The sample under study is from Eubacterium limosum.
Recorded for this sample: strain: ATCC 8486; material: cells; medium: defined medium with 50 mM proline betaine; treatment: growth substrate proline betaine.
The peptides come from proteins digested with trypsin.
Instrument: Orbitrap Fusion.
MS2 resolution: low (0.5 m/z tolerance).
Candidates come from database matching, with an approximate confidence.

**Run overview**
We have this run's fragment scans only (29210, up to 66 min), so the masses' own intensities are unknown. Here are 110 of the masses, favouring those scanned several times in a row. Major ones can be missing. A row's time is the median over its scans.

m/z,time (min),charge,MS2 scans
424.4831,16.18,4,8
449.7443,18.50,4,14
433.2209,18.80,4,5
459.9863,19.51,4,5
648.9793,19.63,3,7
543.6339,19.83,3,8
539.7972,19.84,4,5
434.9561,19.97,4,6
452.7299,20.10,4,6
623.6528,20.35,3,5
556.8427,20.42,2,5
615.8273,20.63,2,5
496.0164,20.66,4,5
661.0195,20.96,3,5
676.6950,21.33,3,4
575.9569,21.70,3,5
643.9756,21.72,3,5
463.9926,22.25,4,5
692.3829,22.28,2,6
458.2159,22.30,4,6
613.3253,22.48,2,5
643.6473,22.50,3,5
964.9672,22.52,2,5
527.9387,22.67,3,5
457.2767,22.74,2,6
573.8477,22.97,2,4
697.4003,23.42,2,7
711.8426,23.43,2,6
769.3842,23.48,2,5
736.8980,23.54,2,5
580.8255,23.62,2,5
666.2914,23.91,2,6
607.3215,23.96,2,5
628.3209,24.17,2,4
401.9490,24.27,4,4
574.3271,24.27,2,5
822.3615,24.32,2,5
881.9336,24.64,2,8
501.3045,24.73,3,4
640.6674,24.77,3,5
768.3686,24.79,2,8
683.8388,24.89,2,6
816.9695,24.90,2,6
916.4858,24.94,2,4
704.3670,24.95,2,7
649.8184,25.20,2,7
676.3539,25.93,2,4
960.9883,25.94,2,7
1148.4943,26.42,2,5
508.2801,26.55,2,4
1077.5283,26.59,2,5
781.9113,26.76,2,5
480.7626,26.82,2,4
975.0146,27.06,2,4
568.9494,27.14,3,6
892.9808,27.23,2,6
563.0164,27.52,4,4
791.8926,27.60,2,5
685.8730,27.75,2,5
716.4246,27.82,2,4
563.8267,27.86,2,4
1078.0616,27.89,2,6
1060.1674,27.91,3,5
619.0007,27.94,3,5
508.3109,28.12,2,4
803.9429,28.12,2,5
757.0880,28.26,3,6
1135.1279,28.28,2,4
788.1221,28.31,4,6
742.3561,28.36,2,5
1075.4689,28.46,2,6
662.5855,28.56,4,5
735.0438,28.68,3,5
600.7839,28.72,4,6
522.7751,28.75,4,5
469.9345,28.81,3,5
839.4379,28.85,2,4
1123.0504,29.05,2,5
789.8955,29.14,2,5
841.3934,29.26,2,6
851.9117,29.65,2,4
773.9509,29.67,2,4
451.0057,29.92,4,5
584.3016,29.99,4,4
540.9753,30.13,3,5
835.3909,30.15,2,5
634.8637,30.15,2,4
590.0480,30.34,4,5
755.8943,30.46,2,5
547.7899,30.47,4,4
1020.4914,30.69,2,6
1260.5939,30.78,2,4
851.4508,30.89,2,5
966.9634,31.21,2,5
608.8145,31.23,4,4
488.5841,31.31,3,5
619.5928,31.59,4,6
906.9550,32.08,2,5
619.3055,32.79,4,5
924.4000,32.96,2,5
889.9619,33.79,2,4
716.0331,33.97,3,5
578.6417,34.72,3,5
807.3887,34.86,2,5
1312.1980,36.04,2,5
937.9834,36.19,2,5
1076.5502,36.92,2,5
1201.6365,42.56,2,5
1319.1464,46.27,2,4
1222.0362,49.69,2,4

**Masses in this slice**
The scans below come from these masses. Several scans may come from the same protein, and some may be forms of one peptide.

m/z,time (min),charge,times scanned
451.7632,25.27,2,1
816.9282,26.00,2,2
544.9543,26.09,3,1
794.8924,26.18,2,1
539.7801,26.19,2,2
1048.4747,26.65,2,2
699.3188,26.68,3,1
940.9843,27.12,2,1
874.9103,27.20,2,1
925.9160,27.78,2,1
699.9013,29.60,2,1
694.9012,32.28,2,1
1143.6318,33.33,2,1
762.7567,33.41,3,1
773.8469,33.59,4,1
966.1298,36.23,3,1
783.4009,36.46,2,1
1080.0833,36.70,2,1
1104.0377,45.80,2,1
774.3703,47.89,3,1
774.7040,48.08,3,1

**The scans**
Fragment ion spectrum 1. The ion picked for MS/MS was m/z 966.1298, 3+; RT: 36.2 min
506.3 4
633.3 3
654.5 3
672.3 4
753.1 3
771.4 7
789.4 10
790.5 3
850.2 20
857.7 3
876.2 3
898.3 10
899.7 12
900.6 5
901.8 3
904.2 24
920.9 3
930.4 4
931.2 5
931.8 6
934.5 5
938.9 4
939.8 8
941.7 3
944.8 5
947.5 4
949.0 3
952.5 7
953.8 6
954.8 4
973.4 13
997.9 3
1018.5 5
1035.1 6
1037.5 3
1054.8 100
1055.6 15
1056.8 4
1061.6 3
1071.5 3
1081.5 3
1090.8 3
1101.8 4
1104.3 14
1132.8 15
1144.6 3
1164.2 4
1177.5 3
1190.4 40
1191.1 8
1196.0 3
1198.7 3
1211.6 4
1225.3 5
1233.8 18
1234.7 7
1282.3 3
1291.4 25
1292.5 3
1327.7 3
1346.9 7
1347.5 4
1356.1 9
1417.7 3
Interpreted peaks: 506.3 (y4+); 1018.5 (y8+); 1417.7 (y13+); 850.2 (y16++ +PAL); 899.7 (y17++ +V); 973.4 (y18++ +F); 1054.8 (y19++ +Y); 1104.3 (y20++ +V); 1132.8 (y21++ +G); 1190.4 (y22++ +N[Deamidated]); 1233.8 (y23++ +S); 1291.4 (y24++ +D); 1356.1 (y25++ +E); 633.3 (b6+); 789.4 (b8+ +GV); 952.5 (b9+ +Y); 1198.7 (b11+ +FV); 939.8 (b19++); 672.3 (b7-H2O+); 771.4 (b8-H2O+); 934.5 (b9-H2O+); 1081.5 (b10-H2O+); 790.5 (b8+ 13C)
Top candidate: SVEDSN[Deamidated]GVYFVPALAGLSAPYHDPYAR
Certainty: strong
From: ATP:glycerol 3-phosphotransferase (glpK, A0ABT5UJ67)

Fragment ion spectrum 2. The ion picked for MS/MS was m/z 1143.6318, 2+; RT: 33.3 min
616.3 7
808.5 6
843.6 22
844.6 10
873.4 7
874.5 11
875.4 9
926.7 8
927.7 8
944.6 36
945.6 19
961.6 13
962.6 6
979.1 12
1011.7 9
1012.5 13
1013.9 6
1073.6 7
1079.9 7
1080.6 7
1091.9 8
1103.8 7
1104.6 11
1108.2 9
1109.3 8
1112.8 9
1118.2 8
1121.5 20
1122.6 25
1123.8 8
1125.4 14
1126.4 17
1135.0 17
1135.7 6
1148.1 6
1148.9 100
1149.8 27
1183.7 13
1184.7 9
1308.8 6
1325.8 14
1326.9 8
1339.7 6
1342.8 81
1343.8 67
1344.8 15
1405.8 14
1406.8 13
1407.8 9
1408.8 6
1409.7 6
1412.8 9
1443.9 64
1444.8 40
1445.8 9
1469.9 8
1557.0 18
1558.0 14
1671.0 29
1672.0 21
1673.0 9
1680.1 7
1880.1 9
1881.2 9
Interpreted peaks: 874.5 (y8+); 961.6 (y9+ +S); 1342.8 (y13+); 1443.9 (y14+ +T); 1557.0 (y15+ +I); 1671.0 (y16+ +N); 1079.9 (y21++); 616.3 (b6+); 843.6 (b8+ +NI); 944.6 (b9+ +T); 1325.8 (b13+); 1412.8 (b14+ +S); 1469.9 (b15+ +G); 1680.1 (b17+ +PL); 1880.1 (b19+ +AE); 926.7 (b9-H2O+); 1123.8 (b11-NH3+); 1308.8 (b13-NH3+); 1135.0 (precursor-H2O++); 844.6 (b8+ 13C); 945.6 (b9+ 13C); 962.6 (y9+ 13C); 1326.9 (b13+ 13C); 1343.8 (y13+ 13C); 1444.8 (y14+ 13C); 1558.0 (y15+ 13C); 1672.0 (y16+ 13C); 1881.2 (b19+ 13C)
Top candidate: KGVMTVNITPVGQSGPLAEFIK
Certainty: very strong
From: PTS glucitol/sorbitol transporter subunit IIB (B2M23_04055, A0AAC9W1J6)

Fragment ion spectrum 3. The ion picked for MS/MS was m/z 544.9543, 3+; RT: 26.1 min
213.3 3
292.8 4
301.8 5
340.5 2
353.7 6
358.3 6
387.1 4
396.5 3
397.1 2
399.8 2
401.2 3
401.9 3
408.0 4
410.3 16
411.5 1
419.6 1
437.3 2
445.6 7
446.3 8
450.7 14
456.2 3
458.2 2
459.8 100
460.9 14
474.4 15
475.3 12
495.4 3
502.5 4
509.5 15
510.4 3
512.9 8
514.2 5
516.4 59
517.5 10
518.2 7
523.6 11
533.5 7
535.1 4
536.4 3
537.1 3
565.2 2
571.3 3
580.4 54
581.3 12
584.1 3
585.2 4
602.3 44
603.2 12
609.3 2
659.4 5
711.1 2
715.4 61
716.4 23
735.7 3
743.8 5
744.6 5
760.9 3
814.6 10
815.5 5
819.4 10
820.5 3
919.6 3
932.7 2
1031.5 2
Interpreted peaks: 474.4 (y4+); 602.3 (y5+ +Q); 301.8 (y5++); 715.4 (y6+ +I); 358.3 (y6++); 814.6 (y7+ +V); 512.9 (y9++ +PL); 609.3 (b7+); 353.7 (b8++ +P); 819.4 (b9+ +L); 410.3 (b9++); 459.8 (b10++ +V); 1031.5 (b11+ +I); 516.4 (b11++); 580.4 (b12++ +Q); 743.8 (b15++ +PTE); 450.7 (b10-H2O++); 603.2 (y5+ 13C); 716.4 (y6+ 13C); 815.5 (y7+ 13C); 820.5 (b9+ 13C)
Top candidate: GHGGWGGPLVIQPTEK
Certainty: very strong
From: PTS glucitol/sorbitol transporter subunit IIB (B2M23_04055, A0AAC9W1J6)

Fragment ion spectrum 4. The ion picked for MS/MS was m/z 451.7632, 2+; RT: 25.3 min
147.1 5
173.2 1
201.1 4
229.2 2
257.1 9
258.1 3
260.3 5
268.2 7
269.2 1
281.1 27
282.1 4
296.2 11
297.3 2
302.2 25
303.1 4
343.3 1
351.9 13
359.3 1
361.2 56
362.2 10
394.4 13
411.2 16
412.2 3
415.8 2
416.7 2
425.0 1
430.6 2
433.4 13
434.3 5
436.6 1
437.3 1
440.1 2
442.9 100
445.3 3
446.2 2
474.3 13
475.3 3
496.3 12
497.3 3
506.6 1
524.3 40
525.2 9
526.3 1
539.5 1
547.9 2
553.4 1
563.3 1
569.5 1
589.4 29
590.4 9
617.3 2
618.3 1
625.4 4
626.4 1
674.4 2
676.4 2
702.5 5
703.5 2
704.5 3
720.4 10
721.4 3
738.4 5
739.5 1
Interpreted peaks: 147.1 (y1+ +K); 260.3 (y2+ +I); 361.2 (y3+ +T); 474.3 (y4+ +I); 589.4 (y5+ +D); 702.5 (y6+ +I); 351.9 (y6++); 201.1 (b2+ +EA); 296.2 (b3-H2O+); 411.2 (b4-H2O+); 524.3 (b5-H2O+); 625.4 (b6-H2O+); 738.4 (b7-H2O+); 442.9 (precursor-H2O++); 362.2 (y3+ 13C); 412.2 (b4-H2O+ 13C); 475.3 (y4+ 13C); 525.2 (b5-H2O+ 13C); 590.4 (y5+ 13C); 626.4 (b6-H2O+ 13C); 703.5 (y6+ 13C); 739.5 (b7-H2O+ 13C)
Top candidate: EAIDITIK
Certainty: very strong
From: PTS glucitol/sorbitol transporter subunit IIB (B2M23_04055, A0AAC9W1J6)

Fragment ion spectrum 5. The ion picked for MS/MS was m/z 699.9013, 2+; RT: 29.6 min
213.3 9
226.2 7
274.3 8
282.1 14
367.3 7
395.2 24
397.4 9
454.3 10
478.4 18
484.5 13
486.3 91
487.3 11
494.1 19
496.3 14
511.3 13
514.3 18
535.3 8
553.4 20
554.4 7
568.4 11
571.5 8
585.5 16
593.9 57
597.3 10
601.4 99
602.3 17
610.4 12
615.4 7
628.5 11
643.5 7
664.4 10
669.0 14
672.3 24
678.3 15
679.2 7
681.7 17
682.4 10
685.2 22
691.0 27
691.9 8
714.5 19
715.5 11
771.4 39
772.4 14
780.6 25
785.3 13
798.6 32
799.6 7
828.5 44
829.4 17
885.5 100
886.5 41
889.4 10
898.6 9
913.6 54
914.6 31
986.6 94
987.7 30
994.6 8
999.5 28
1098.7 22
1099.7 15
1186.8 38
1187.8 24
Interpreted peaks: 486.3 (y4+); 601.4 (y5+ +D); 714.5 (y6+ +I); 771.4 (y7+ +G); 828.5 (y8+ +G); 885.5 (y9+ +G); 986.6 (y10+ +T); 1099.7 (y11+ +I); 1186.8 (y12+ +S); 593.9 (y12++); 643.5 (y13++ +V); 213.3 (b2+ +IV); 514.3 (b5+ +SIT); 571.5 (b6+ +G); 628.5 (b7+ +G); 798.6 (b9+ +GI); 913.6 (b10+ +D); 395.2 (b4-H2O+); 496.3 (b5-H2O+); 553.4 (b6-H2O+); 610.4 (b7-H2O+); 691.0 (precursor-H2O++); 487.3 (y4+ 13C); 554.4 (b6-H2O+ 13C); 602.3 (y5+ 13C); 715.5 (y6+ 13C); 772.4 (y7+ 13C); 799.6 (b9+ 13C); 829.4 (y8+ 13C); 886.5 (y9+ 13C); 914.6 (b10+ 13C); 987.7 (y10+ 13C); 1187.8 (y12+ 13C)
Top candidate: IVSITGGGIDPLTR
Certainty: very strong
From: PTS glucitol/sorbitol transporter subunit IIB (B2M23_04055, A0AAC9W1J6)

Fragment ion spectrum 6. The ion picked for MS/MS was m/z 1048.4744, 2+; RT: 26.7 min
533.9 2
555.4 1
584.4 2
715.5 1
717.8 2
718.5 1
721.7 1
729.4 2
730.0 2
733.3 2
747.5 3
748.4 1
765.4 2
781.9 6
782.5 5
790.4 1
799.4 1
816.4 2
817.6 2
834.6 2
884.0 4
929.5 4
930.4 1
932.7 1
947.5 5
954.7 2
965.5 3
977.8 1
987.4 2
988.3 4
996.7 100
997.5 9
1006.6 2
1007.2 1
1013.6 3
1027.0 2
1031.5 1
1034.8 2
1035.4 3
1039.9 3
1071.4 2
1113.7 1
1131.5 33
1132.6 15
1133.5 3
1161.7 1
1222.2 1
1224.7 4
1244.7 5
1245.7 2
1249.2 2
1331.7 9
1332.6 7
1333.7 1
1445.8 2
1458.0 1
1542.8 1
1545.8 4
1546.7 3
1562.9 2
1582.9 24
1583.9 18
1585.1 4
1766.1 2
Interpreted peaks: 947.5 (y8+); 1131.5 (y10+ +PS); 1244.7 (y11+ +L); 1331.7 (y12+ +S); 1545.8 (y14+ +TI); 765.4 (b8+); 965.5 (b10+ +SL); 929.5 (y8-H2O+); 747.5 (b8-H2O+); 748.4 (b8-H2O+ 13C); 1132.6 (y10+ 13C); 1245.7 (y11+ 13C); 1332.6 (y12+ 13C); 1546.7 (y14+ 13C)
Top candidate: GMAAGYTISLPSDDSQHMSK
Certainty: strong
From: ATP-dependent zinc metalloprotease FtsH (ftsH, A0AAC9QTL7)

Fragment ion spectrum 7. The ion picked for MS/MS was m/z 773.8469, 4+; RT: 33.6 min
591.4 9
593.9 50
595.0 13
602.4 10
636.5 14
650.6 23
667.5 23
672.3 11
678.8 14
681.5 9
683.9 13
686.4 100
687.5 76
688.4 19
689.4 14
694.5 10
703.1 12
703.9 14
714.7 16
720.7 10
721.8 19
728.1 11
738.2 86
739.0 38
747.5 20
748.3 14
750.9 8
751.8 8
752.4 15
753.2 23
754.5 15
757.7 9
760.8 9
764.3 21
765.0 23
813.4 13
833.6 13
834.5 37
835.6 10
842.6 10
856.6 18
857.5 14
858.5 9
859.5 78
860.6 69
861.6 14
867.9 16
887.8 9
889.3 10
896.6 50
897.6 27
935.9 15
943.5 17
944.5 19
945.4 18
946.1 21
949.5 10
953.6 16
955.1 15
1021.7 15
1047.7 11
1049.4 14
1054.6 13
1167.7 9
Interpreted peaks: 591.4 (y5+); 834.5 (y8+ +GGE); 949.5 (y9+ +D); 896.6 (y17++); 1021.7 (y19++ +HL); 686.4 (b6-H2O+); 867.9 (y16++ or b24+++); 835.6 (y8+ 13C)
Top candidate: MVTEWGMSEHLGPMTFGHDDGGEVFLGR
Certainty: very strong
From: ATP-dependent zinc metalloprotease FtsH (ftsH, A0AAC9QTL7)

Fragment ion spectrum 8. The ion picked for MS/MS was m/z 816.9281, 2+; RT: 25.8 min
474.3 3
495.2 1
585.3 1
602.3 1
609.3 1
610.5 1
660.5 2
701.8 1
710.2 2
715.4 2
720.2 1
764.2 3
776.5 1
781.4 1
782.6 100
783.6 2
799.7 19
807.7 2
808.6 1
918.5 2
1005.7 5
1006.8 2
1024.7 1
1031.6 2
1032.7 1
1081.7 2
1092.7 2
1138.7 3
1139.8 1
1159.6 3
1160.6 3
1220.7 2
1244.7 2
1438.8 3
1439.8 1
Same neutral mass as scan 3, in a different charge state and at about the same time. Recurring here: that scan's b7+, b11+, y4+, y5+ and y6+.
Interpreted peaks: 474.3 (y4+); 602.3 (y5+ +Q); 715.4 (y6+ +I); 1138.7 (y11+); 1438.8 (y14+ +GGW); 609.3 (b7+); 918.5 (b10+ +PLV); 1031.6 (b11+ +I); 1159.6 (b12+ +Q); 1032.7 (b11+ 13C); 1139.8 (y11+ 13C); 1160.6 (b12+ 13C); 1439.8 (y14+ 13C)
Top candidate: GHGGWGGPLVIQPTEK
Certainty: strong
From: PTS glucitol/sorbitol transporter subunit IIB (B2M23_04055, A0AAC9W1J6)

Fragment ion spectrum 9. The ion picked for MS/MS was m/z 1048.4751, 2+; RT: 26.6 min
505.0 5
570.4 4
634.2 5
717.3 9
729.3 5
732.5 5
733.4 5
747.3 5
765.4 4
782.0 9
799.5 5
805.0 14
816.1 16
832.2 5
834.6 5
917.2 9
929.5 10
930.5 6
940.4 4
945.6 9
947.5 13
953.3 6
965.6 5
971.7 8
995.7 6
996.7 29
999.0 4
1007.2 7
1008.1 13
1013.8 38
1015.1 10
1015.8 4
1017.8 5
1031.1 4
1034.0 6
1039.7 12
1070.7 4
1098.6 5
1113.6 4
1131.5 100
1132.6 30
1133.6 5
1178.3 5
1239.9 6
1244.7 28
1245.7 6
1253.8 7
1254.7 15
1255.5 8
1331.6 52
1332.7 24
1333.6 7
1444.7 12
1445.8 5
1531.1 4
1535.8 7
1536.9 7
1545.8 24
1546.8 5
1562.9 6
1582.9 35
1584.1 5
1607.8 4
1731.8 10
The same precursor as scan 6 and at about the same time. Shared peaks include scan 6's b8+, b10+, y10+, y11+, y12+ and y14+.
Interpreted peaks: 717.3 (y6+); 1131.5 (y10+); 1244.7 (y11+ +L); 1331.6 (y12+ +S); 1444.7 (y13+ +I); 1545.8 (y14+ +T); 765.4 (b8+); 965.6 (b10+ +SL); 1731.8 (b17+); 929.5 (y8-H2O+); 1113.6 (y10-H2O+); 945.6 (y18-H2O++); 634.2 (b7-H2O+); 747.3 (b8-H2O+); 947.5 (y8+ or b10-H2O+); 1039.7 (precursor-H2O++); 1132.6 (y10+ 13C); 1245.7 (y11+ 13C); 1332.7 (y12+ 13C); 1445.8 (y13+ 13C); 1546.8 (y14+ 13C)
Top candidate: GMAAGYTISLPSDDSQHMSK
Certainty: very strong
From: ATP-dependent zinc metalloprotease FtsH (ftsH, A0AAC9QTL7)

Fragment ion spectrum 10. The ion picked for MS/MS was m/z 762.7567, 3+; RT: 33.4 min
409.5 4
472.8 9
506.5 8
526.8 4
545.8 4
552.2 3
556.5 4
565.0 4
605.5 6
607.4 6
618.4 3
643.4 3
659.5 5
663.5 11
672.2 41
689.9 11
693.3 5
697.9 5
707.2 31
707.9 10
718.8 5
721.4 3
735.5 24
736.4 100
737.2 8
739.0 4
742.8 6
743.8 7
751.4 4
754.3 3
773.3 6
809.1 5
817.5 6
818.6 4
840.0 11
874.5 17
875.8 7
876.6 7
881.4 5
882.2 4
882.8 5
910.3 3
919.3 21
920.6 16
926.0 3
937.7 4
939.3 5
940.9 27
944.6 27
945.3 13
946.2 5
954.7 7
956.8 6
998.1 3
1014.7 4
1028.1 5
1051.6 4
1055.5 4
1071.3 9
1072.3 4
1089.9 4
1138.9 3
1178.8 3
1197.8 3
Interpreted peaks: 607.4 (y5+); 817.5 (y7+ +PL); 874.5 (y8+ +G); 672.2 (y13++); 944.6 (b9+); 472.8 (b9++); 1197.8 (b12+ +PVG); 663.5 (b13++ +Q); 707.2 (b14++ +S); 735.5 (b15++ +G); 940.9 (b19++); 818.6 (y7+ 13C)
Top candidate: KGVMTVNITPVGQSGPLAEFIK
Certainty: strong
From: PTS glucitol/sorbitol transporter subunit IIB (B2M23_04055, A0AAC9W1J6)

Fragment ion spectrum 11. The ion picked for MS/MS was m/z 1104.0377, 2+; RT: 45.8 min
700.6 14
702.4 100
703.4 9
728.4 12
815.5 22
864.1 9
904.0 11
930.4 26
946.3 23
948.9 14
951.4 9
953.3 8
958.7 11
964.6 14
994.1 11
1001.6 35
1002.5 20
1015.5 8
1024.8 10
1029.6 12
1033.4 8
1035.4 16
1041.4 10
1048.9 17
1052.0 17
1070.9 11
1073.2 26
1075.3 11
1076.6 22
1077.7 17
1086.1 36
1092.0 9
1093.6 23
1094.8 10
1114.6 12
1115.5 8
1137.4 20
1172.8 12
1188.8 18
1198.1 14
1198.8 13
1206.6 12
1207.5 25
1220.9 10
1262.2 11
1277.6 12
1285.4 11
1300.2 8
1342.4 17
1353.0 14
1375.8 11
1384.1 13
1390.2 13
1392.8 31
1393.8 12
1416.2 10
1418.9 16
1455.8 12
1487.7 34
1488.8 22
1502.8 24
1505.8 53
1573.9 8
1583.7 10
Interpreted peaks: 702.4 (y5+); 815.5 (y6+ +I); 930.4 (y7+ +D); 1001.6 (y8+ +A); 1114.6 (y9+ +I); 1502.8 (y12+ +C[Carbamidomethyl]DI); 1093.6 (b9+); 1206.6 (b10+ +I); 1392.8 (b12+ +AD); 1505.8 (b13+ +I); 703.4 (y5+ 13C); 1002.5 (y8+ 13C); 1094.8 (b9+ 13C); 1115.5 (y9+ 13C); 1393.8 (b12+ 13C)
Top candidate: LSYDIIC[Carbamidomethyl]DIIADIPDEWR
Certainty: strong
From: HipA-like kinase domain-containing protein (B2M23_20740, A0AAC9QYH1)

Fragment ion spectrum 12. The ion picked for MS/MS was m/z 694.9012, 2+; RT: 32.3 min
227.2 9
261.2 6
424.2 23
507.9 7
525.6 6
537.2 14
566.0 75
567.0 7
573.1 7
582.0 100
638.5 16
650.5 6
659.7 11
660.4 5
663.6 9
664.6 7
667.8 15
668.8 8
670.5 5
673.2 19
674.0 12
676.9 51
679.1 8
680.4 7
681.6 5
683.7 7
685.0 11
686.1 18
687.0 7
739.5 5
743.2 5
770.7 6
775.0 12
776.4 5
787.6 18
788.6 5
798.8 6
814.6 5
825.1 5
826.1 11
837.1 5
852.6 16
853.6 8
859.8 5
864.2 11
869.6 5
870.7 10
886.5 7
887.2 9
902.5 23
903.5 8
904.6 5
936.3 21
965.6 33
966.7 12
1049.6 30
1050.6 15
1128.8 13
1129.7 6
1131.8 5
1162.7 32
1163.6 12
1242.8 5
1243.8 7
Interpreted peaks: 261.2 (y2+ +NK); 424.2 (y3+ +Y); 537.2 (y4+ +I); 650.5 (y5+ +L); 787.6 (y6+ +H); 902.5 (y7+ +D); 1049.6 (y8+ +F); 525.6 (y8++); 1162.7 (y9+ +L); 582.0 (y9++); 638.5 (y10++ +I); 227.2 (b2+ +LI); 739.5 (b6+); 852.6 (b7+ +L); 965.6 (b8+ +I); 1128.8 (b9+ +Y); 1242.8 (b10+ +N); 686.1 (precursor-H2O++); 788.6 (y6+ 13C); 853.6 (b7+ 13C); 903.5 (y7+ 13C); 966.7 (b8+ 13C); 1050.6 (y8+ 13C); 1129.7 (b9+ 13C); 1163.6 (y9+ 13C)
Top candidate: LILFDHLIYNK
Certainty: very strong
From: HipA-like kinase domain-containing protein (B2M23_20740, A0AAC9QYH1)

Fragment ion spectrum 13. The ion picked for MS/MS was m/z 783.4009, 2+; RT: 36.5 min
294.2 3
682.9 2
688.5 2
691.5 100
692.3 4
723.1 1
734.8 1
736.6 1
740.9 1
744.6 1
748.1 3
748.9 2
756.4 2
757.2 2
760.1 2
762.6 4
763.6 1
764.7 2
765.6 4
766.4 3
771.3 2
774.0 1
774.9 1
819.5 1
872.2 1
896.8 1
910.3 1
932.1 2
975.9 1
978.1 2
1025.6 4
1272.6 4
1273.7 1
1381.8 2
Interpreted peaks: 294.2 (y2+ +FK); 1025.6 (y8+); 691.5 (y11++ +PC[Carbamidomethyl]V); 748.1 (y12++ +L); 688.5 (b6+); 1272.6 (b11+); 1273.7 (b11+ 13C)
Top candidate: ALPC[Carbamidomethyl]VFNNWAVFK
Certainty: very strong
From: GNAT family N-acetyltransferase (PTZ04_00590, A0ABT5UIK4)

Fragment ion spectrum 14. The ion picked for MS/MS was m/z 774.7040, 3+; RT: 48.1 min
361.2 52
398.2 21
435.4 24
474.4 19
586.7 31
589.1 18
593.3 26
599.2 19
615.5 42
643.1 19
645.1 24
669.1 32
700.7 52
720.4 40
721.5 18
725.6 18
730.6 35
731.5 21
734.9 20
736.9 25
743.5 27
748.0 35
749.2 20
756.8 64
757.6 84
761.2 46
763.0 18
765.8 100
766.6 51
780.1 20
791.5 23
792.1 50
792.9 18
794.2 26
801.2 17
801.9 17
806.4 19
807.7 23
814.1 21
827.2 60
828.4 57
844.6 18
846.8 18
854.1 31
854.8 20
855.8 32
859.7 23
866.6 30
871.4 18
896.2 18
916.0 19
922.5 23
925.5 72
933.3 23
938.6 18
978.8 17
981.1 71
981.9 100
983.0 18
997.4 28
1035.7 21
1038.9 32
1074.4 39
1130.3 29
Interpreted peaks: 361.2 (y3+ +DAR); 474.4 (y4+ +L); 720.4 (y6+ +DM); 791.5 (y7+ +A); 922.5 (y8+ +M); 1035.7 (y9+ +L); 700.7 (b14++); 765.8 (b15++ +M); 981.1 (b19++); 1038.9 (b20++ +D); 1074.4 (b21++ +A); 721.5 (y6+ 13C)
Top candidate: IDGGASMNDLLAQLMADMLDAR isolated at M+1
Certainty: strong
From: ATP:glycerol 3-phosphotransferase (glpK, A0ABT5UJ67)

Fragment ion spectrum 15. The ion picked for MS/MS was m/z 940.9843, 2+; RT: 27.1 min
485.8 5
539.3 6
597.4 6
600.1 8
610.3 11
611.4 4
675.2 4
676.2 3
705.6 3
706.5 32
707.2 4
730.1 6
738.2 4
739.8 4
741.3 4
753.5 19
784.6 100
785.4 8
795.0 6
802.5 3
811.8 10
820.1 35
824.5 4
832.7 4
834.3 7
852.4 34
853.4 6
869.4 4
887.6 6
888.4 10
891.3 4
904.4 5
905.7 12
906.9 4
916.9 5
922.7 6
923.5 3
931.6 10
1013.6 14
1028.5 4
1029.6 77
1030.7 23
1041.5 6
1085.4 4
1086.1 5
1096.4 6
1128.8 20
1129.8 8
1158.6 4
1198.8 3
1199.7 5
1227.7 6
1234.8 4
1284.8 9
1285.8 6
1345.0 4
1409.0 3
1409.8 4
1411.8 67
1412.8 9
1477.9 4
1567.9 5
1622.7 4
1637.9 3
Interpreted peaks: 1029.6 (y10+); 1128.8 (y11+ +V); 1227.7 (y12+ +V); 1284.8 (y13+ +G); 1567.9 (y16+ +PGE); 784.6 (y16++); 820.1 (y17++ +A); 597.4 (b6+); 753.5 (b8+ +GV); 852.4 (b9+ +V); 1477.9 (b15+); 931.6 (b10-H2O+); 824.5 (a9+); 853.4 (b9+ 13C); 1030.7 (y10+ 13C); 1129.8 (y11+ 13C); 1285.8 (y13+ 13C)
Top candidate: IEAPGEGVVPEQSAIDAAK
Certainty: very strong
From: FAD:protein FMN transferase (B2M23_14955, A0AAC9QVG2)

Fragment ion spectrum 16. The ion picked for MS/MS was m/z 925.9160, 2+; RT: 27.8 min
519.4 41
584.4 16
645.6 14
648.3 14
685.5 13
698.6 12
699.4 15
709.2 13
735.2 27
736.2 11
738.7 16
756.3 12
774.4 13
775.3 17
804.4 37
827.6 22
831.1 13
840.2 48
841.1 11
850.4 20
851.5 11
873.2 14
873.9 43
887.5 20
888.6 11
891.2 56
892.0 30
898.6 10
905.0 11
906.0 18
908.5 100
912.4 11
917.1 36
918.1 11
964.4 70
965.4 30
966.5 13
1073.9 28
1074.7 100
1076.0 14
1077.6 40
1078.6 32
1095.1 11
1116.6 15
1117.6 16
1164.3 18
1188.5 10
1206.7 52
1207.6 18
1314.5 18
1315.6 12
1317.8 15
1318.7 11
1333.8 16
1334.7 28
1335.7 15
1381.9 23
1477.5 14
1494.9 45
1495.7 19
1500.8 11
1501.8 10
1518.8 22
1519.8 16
Interpreted peaks: 519.4 (y4+); 648.3 (y5+ +E); 735.2 (y6+ +S); 850.4 (y7+ +D); 964.4 (y8+ +N); 1077.6 (y9+ +I); 1206.7 (y10+ +E); 1334.7 (y11+ +Q); 1494.9 (y12+ +C[Carbamidomethyl]); 804.4 (y13++ +L); 840.2 (y14++ +A); 645.6 (b6+); 774.4 (b7+ +E); 887.5 (b8+ +I); 1116.6 (b10+ +ND); 1518.8 (b13+ +SEW); 1317.8 (y11-NH3+); 756.3 (b7-H2O+); 1500.8 (b13-H2O+); 917.1 (precursor-H2O++); 736.2 (y6+ 13C); 851.5 (y7+ 13C); 888.6 (b8+ 13C); 965.4 (y8+ 13C); 1078.6 (y9+ 13C); 1207.6 (y10+ 13C); 1318.7 (y11-NH3+ 13C); 1335.7 (y11+ 13C); 1495.7 (y12+ 13C); 1501.8 (b13-H2O+ 13C); 1519.8 (b13+ 13C)
Top candidate: TAALC[Carbamidomethyl]QEINDSEWGEK
Certainty: very strong
From: ATP:glycerol 3-phosphotransferase (glpK, A0ABT5UJ67)

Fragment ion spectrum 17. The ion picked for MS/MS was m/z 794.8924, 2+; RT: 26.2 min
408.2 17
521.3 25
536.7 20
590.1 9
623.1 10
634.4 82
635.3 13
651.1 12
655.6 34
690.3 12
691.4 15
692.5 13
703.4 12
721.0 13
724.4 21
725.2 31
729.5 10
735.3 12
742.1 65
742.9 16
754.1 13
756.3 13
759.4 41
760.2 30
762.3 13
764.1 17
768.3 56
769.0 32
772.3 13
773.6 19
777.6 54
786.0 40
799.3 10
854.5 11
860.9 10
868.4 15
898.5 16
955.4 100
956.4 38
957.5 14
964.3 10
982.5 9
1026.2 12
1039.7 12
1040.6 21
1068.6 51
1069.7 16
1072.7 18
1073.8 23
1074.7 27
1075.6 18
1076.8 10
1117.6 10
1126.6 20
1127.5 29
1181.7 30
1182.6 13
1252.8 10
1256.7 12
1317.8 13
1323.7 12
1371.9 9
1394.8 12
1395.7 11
Interpreted peaks: 735.3 (y6+); 898.5 (y7+ +Y); 955.4 (y8+ +G); 1068.6 (y9+ +L); 1181.7 (y10+ +L); 1252.8 (y11+ +A); 1323.7 (y12+ +A); 1394.8 (y13+ +A); 408.2 (b5+); 521.3 (b6+ +L); 634.4 (b7+ +L); 691.4 (b8+ +G); 854.5 (b9+ +Y); 1127.5 (b11+ +C[Carbamidomethyl]I); 1256.7 (b12+ +E); 786.0 (precursor-H2O++); 635.3 (b7+ 13C); 956.4 (y8+ 13C); 1069.7 (y9+ 13C); 1182.6 (y10+ 13C); 1395.7 (y13+ 13C)
Top candidate: GHAAALLGYC[Carbamidomethyl]IEDAK
Certainty: very strong
From: GNAT family N-acetyltransferase (PTZ04_00590, A0ABT5UIK4)

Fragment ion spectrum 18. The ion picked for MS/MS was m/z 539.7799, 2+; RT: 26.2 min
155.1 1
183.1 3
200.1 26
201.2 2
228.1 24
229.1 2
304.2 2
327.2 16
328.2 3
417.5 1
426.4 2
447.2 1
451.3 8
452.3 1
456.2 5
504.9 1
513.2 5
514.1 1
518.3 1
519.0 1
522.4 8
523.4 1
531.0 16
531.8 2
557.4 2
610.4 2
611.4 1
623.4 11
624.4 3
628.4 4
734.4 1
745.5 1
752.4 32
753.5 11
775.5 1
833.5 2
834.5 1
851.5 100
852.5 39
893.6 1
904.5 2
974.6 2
Interpreted peaks: 304.2 (y2+ +ER); 451.3 (y3+ +F); 522.4 (y4+ +A); 623.4 (y5+ +T); 752.4 (y6+ +E); 851.5 (y7+ +V); 228.1 (b2+ +NI); 327.2 (b3+ +V); 456.2 (b4+ +E); 557.4 (b5+ +T); 628.4 (b6+ +A); 775.5 (b7+ +F); 904.5 (b8+ +E); 833.5 (y7-H2O+); 200.1 (a2+); 531.0 (precursor-H2O++); 452.3 (y3+ 13C); 523.4 (y4+ 13C); 624.4 (y5+ 13C); 753.5 (y6+ 13C); 852.5 (y7+ 13C)
Top candidate: NIVETAFER
Certainty: very strong
From: ATP-dependent zinc metalloprotease FtsH (ftsH, A0AAC9QTL7)

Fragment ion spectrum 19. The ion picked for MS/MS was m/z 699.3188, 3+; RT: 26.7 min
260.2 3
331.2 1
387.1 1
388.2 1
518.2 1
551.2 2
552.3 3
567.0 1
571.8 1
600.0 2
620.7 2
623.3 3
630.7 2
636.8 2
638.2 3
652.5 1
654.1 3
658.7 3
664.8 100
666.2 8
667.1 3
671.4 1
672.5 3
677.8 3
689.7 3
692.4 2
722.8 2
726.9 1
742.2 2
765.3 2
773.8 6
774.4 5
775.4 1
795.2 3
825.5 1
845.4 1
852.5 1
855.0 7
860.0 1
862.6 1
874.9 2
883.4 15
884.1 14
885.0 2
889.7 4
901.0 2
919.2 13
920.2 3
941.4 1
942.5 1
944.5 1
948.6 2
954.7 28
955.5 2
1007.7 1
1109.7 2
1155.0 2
Interpreted peaks: 666.2 (y12++); 855.0 (y15++ +YTI); 883.4 (y16++ +G); 919.2 (y17++ +A); 954.7 (y18++ +A); 636.8 (y18+++); 260.2 (b3+ +GMA)
Top candidate: GMAAGYTISLPSDDSQHMSK
Certainty: very strong
From: ATP-dependent zinc metalloprotease FtsH (ftsH, A0AAC9QTL7)

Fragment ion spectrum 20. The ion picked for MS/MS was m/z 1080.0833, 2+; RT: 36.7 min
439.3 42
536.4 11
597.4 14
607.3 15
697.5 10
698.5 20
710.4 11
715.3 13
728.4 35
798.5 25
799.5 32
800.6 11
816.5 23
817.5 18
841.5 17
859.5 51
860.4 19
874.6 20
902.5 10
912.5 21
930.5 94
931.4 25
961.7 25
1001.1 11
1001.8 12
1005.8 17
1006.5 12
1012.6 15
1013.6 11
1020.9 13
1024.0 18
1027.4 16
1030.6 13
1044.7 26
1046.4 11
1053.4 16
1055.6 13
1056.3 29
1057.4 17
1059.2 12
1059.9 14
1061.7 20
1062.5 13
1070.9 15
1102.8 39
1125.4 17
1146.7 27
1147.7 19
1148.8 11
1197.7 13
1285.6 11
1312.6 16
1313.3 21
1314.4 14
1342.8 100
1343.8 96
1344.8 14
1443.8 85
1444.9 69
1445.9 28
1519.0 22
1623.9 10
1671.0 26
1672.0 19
Interpreted peaks: 536.4 (y4+); 607.3 (y5+ +A); 874.6 (y8+ +GPL); 961.7 (y9+ +S); 1146.7 (y11+ +GQ); 1342.8 (y13+ +PV); 1443.8 (y14+ +T); 1671.0 (y16+ +NI); 1001.8 (y19++ +MTV); 816.5 (b8+); 1012.6 (b10+ +PV); 1197.7 (b12+ +GQ); 697.5 (b7-H2O+); 698.5 (b7-NH3+); 798.5 (b8-H2O+); 799.5 (b8-NH3+); 1070.9 (precursor-H2O++); 1013.6 (b10+ 13C); 1147.7 (y11+ 13C); 1343.8 (y13+ 13C); 1444.9 (y14+ 13C); 1672.0 (y16+ 13C)
Top candidate: GVMTVNITPVGQSGPLAEFIK isolated at M+1
Certainty: very strong
From: PTS glucitol/sorbitol transporter subunit IIB (B2M23_04055, A0AAC9W1J6)

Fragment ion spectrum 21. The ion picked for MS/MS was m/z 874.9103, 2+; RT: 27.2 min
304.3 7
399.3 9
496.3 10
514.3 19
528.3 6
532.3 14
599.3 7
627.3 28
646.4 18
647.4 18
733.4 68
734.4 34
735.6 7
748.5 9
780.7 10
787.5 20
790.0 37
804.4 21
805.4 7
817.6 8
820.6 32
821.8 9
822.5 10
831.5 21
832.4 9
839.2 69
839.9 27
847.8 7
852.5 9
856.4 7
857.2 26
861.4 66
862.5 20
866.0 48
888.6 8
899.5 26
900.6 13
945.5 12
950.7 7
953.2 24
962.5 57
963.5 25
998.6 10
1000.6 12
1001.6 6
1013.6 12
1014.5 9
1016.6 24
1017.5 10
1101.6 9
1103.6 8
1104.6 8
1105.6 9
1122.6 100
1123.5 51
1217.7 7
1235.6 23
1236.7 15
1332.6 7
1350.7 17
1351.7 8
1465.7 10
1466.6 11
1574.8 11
Interpreted peaks: 304.3 (y2+ +ER); 532.3 (y4+ +DI); 646.4 (y5+ +N); 733.4 (y6+ +S); 804.4 (y7+ +A); 861.4 (y8+ +G); 962.5 (y9+ +T); 1122.6 (y10+ +C[Carbamidomethyl]); 1235.6 (y11+ +I); 1350.7 (y12+ +D); 1465.7 (y13+ +D); 790.0 (y14++ +L); 399.3 (b4+); 514.3 (b5+ +D); 627.3 (b6+ +I); 787.5 (b7+ +C[Carbamidomethyl]); 888.6 (b8+ +T); 945.5 (b9+ +G); 1016.6 (b10+ +A); 1103.6 (b11+ +S); 1574.8 (b15+); 1104.6 (y10-H2O+); 1105.6 (y10-NH3+); 496.3 (b5-H2O+); 998.6 (b10-H2O+); 599.3 (a6+); 866.0 (precursor-H2O++); 734.4 (y6+ 13C); 805.4 (y7+ 13C); 862.5 (y8+ 13C); 963.5 (y9+ 13C); 1017.5 (b10+ 13C); 1123.5 (y10+ 13C); 1236.7 (y11+ 13C); 1351.7 (y12+ 13C); 1466.6 (y13+ 13C)
Top candidate: VALDDIC[Carbamidomethyl]TGASNDIER
Certainty: very strong
From: ATP-dependent zinc metalloprotease FtsH (ftsH, A0AAC9QTL7)

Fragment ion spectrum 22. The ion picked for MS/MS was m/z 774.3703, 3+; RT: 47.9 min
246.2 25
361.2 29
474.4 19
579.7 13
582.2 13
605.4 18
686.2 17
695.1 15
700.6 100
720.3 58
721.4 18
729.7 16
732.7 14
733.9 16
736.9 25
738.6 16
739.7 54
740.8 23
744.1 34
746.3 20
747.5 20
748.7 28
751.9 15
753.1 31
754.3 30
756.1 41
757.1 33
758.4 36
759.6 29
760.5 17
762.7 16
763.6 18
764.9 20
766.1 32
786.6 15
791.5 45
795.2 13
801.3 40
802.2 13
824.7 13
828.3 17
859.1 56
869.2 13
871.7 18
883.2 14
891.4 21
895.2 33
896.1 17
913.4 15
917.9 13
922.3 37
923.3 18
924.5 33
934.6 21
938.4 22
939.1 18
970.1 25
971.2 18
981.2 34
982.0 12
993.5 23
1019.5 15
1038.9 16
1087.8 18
Interpreted peaks: 246.2 (y2+ +AR); 361.2 (y3+ +D); 474.4 (y4+ +L); 605.4 (y5+ +M); 720.3 (y6+ +D); 791.5 (y7+ +A); 922.3 (y8+ +M); 746.3 (b8+); 579.7 (b12++); 700.6 (b14++ +QL); 766.1 (b15++ +M); 801.3 (b16++ +A); 859.1 (b17++ +D); 924.5 (b18++ +M); 981.2 (b19++ +L); 721.4 (y6+ 13C); 923.3 (y8+ 13C)
Top candidate: IDGGASMNDLLAQLMADMLDAR
Certainty: strong
From: ATP:glycerol 3-phosphotransferase (glpK, A0ABT5UJ67)

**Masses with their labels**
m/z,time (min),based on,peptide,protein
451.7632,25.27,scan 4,EAIDITIK,PTS glucitol/sorbitol transporter subunit IIB (A0AAC9W1J6)
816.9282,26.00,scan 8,GHGGWGGPLVIQPTEK,PTS glucitol/sorbitol transporter subunit IIB (A0AAC9W1J6)
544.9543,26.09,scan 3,GHGGWGGPLVIQPTEK,PTS glucitol/sorbitol transporter subunit IIB (A0AAC9W1J6)
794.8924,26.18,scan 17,GHAAALLGYC[Carbamidomethyl]IEDAK,GNAT family N-acetyltransferase (A0ABT5UIK4)
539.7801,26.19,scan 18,NIVETAFER,ftsH
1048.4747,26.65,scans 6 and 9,GMAAGYTISLPSDDSQHMSK,ftsH
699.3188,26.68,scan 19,GMAAGYTISLPSDDSQHMSK,ftsH
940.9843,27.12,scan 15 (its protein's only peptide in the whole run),IEAPGEGVVPEQSAIDAAK,FAD:protein FMN transferase (A0AAC9QVG2) (rests on one peptide)
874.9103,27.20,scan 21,VALDDIC[Carbamidomethyl]TGASNDIER,ftsH
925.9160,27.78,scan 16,TAALC[Carbamidomethyl]QEINDSEWGEK,glpK
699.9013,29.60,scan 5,IVSITGGGIDPLTR,PTS glucitol/sorbitol transporter subunit IIB (A0AAC9W1J6)
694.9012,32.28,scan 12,LILFDHLIYNK,HipA-like kinase domain-containing protein (A0AAC9QYH1)
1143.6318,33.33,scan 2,KGVMTVNITPVGQSGPLAEFIK,PTS glucitol/sorbitol transporter subunit IIB (A0AAC9W1J6)
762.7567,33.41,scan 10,KGVMTVNITPVGQSGPLAEFIK,PTS glucitol/sorbitol transporter subunit IIB (A0AAC9W1J6)
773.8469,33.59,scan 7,MVTEWGMSEHLGPMTFGHDDGGEVFLGR,ftsH
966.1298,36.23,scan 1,SVEDSN[Deamidated]GVYFVPALAGLSAPYHDPYAR,glpK
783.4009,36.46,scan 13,ALPC[Carbamidomethyl]VFNNWAVFK,GNAT family N-acetyltransferase (A0ABT5UIK4)
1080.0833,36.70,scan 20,GVMTVNITPVGQSGPLAEFIK isolated at M+1,PTS glucitol/sorbitol transporter subunit IIB (A0AAC9W1J6)
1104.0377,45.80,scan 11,LSYDIIC[Carbamidomethyl]DIIADIPDEWR,HipA-like kinase domain-containing protein (A0AAC9QYH1)
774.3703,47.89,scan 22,IDGGASMNDLLAQLMADMLDAR,glpK
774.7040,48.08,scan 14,IDGGASMNDLLAQLMADMLDAR isolated at M+1,glpK

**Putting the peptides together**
- Scans 1, 14, 16 and 22: 3 peptides of ATP:glycerol 3-phosphotransferase (glpK, A0ABT5UJ67). These scans cover residues 107-122, 333-359 and 406-427 of its 497 residues.
- Scans 2, 3, 4, 5, 8, 10 and 20: 5 peptides of PTS glucitol/sorbitol transporter subunit IIB (B2M23_04055, A0AAC9W1J6). These scans cover residues 10-25, 29-42, 84-105 and 173-180 of its 322 residues.
- Scans 6, 7, 9, 18, 19 and 21: 4 peptides of ATP-dependent zinc metalloprotease FtsH (ftsH, A0AAC9QTL7). These scans cover residues 452-471, 490-505, 513-540 and 562-570 of its 627 residues.
- Scans 11 and 12: 2 peptides of HipA-like kinase domain-containing protein (B2M23_20740, A0AAC9QYH1). These scans cover residues 118-128 and 213-230 of its 262 residues.
- Scans 13 and 17: 2 peptides of GNAT family N-acetyltransferase (PTZ04_00590, A0ABT5UIK4). These scans cover residues 92-106 and 216-228 of its 249 residues.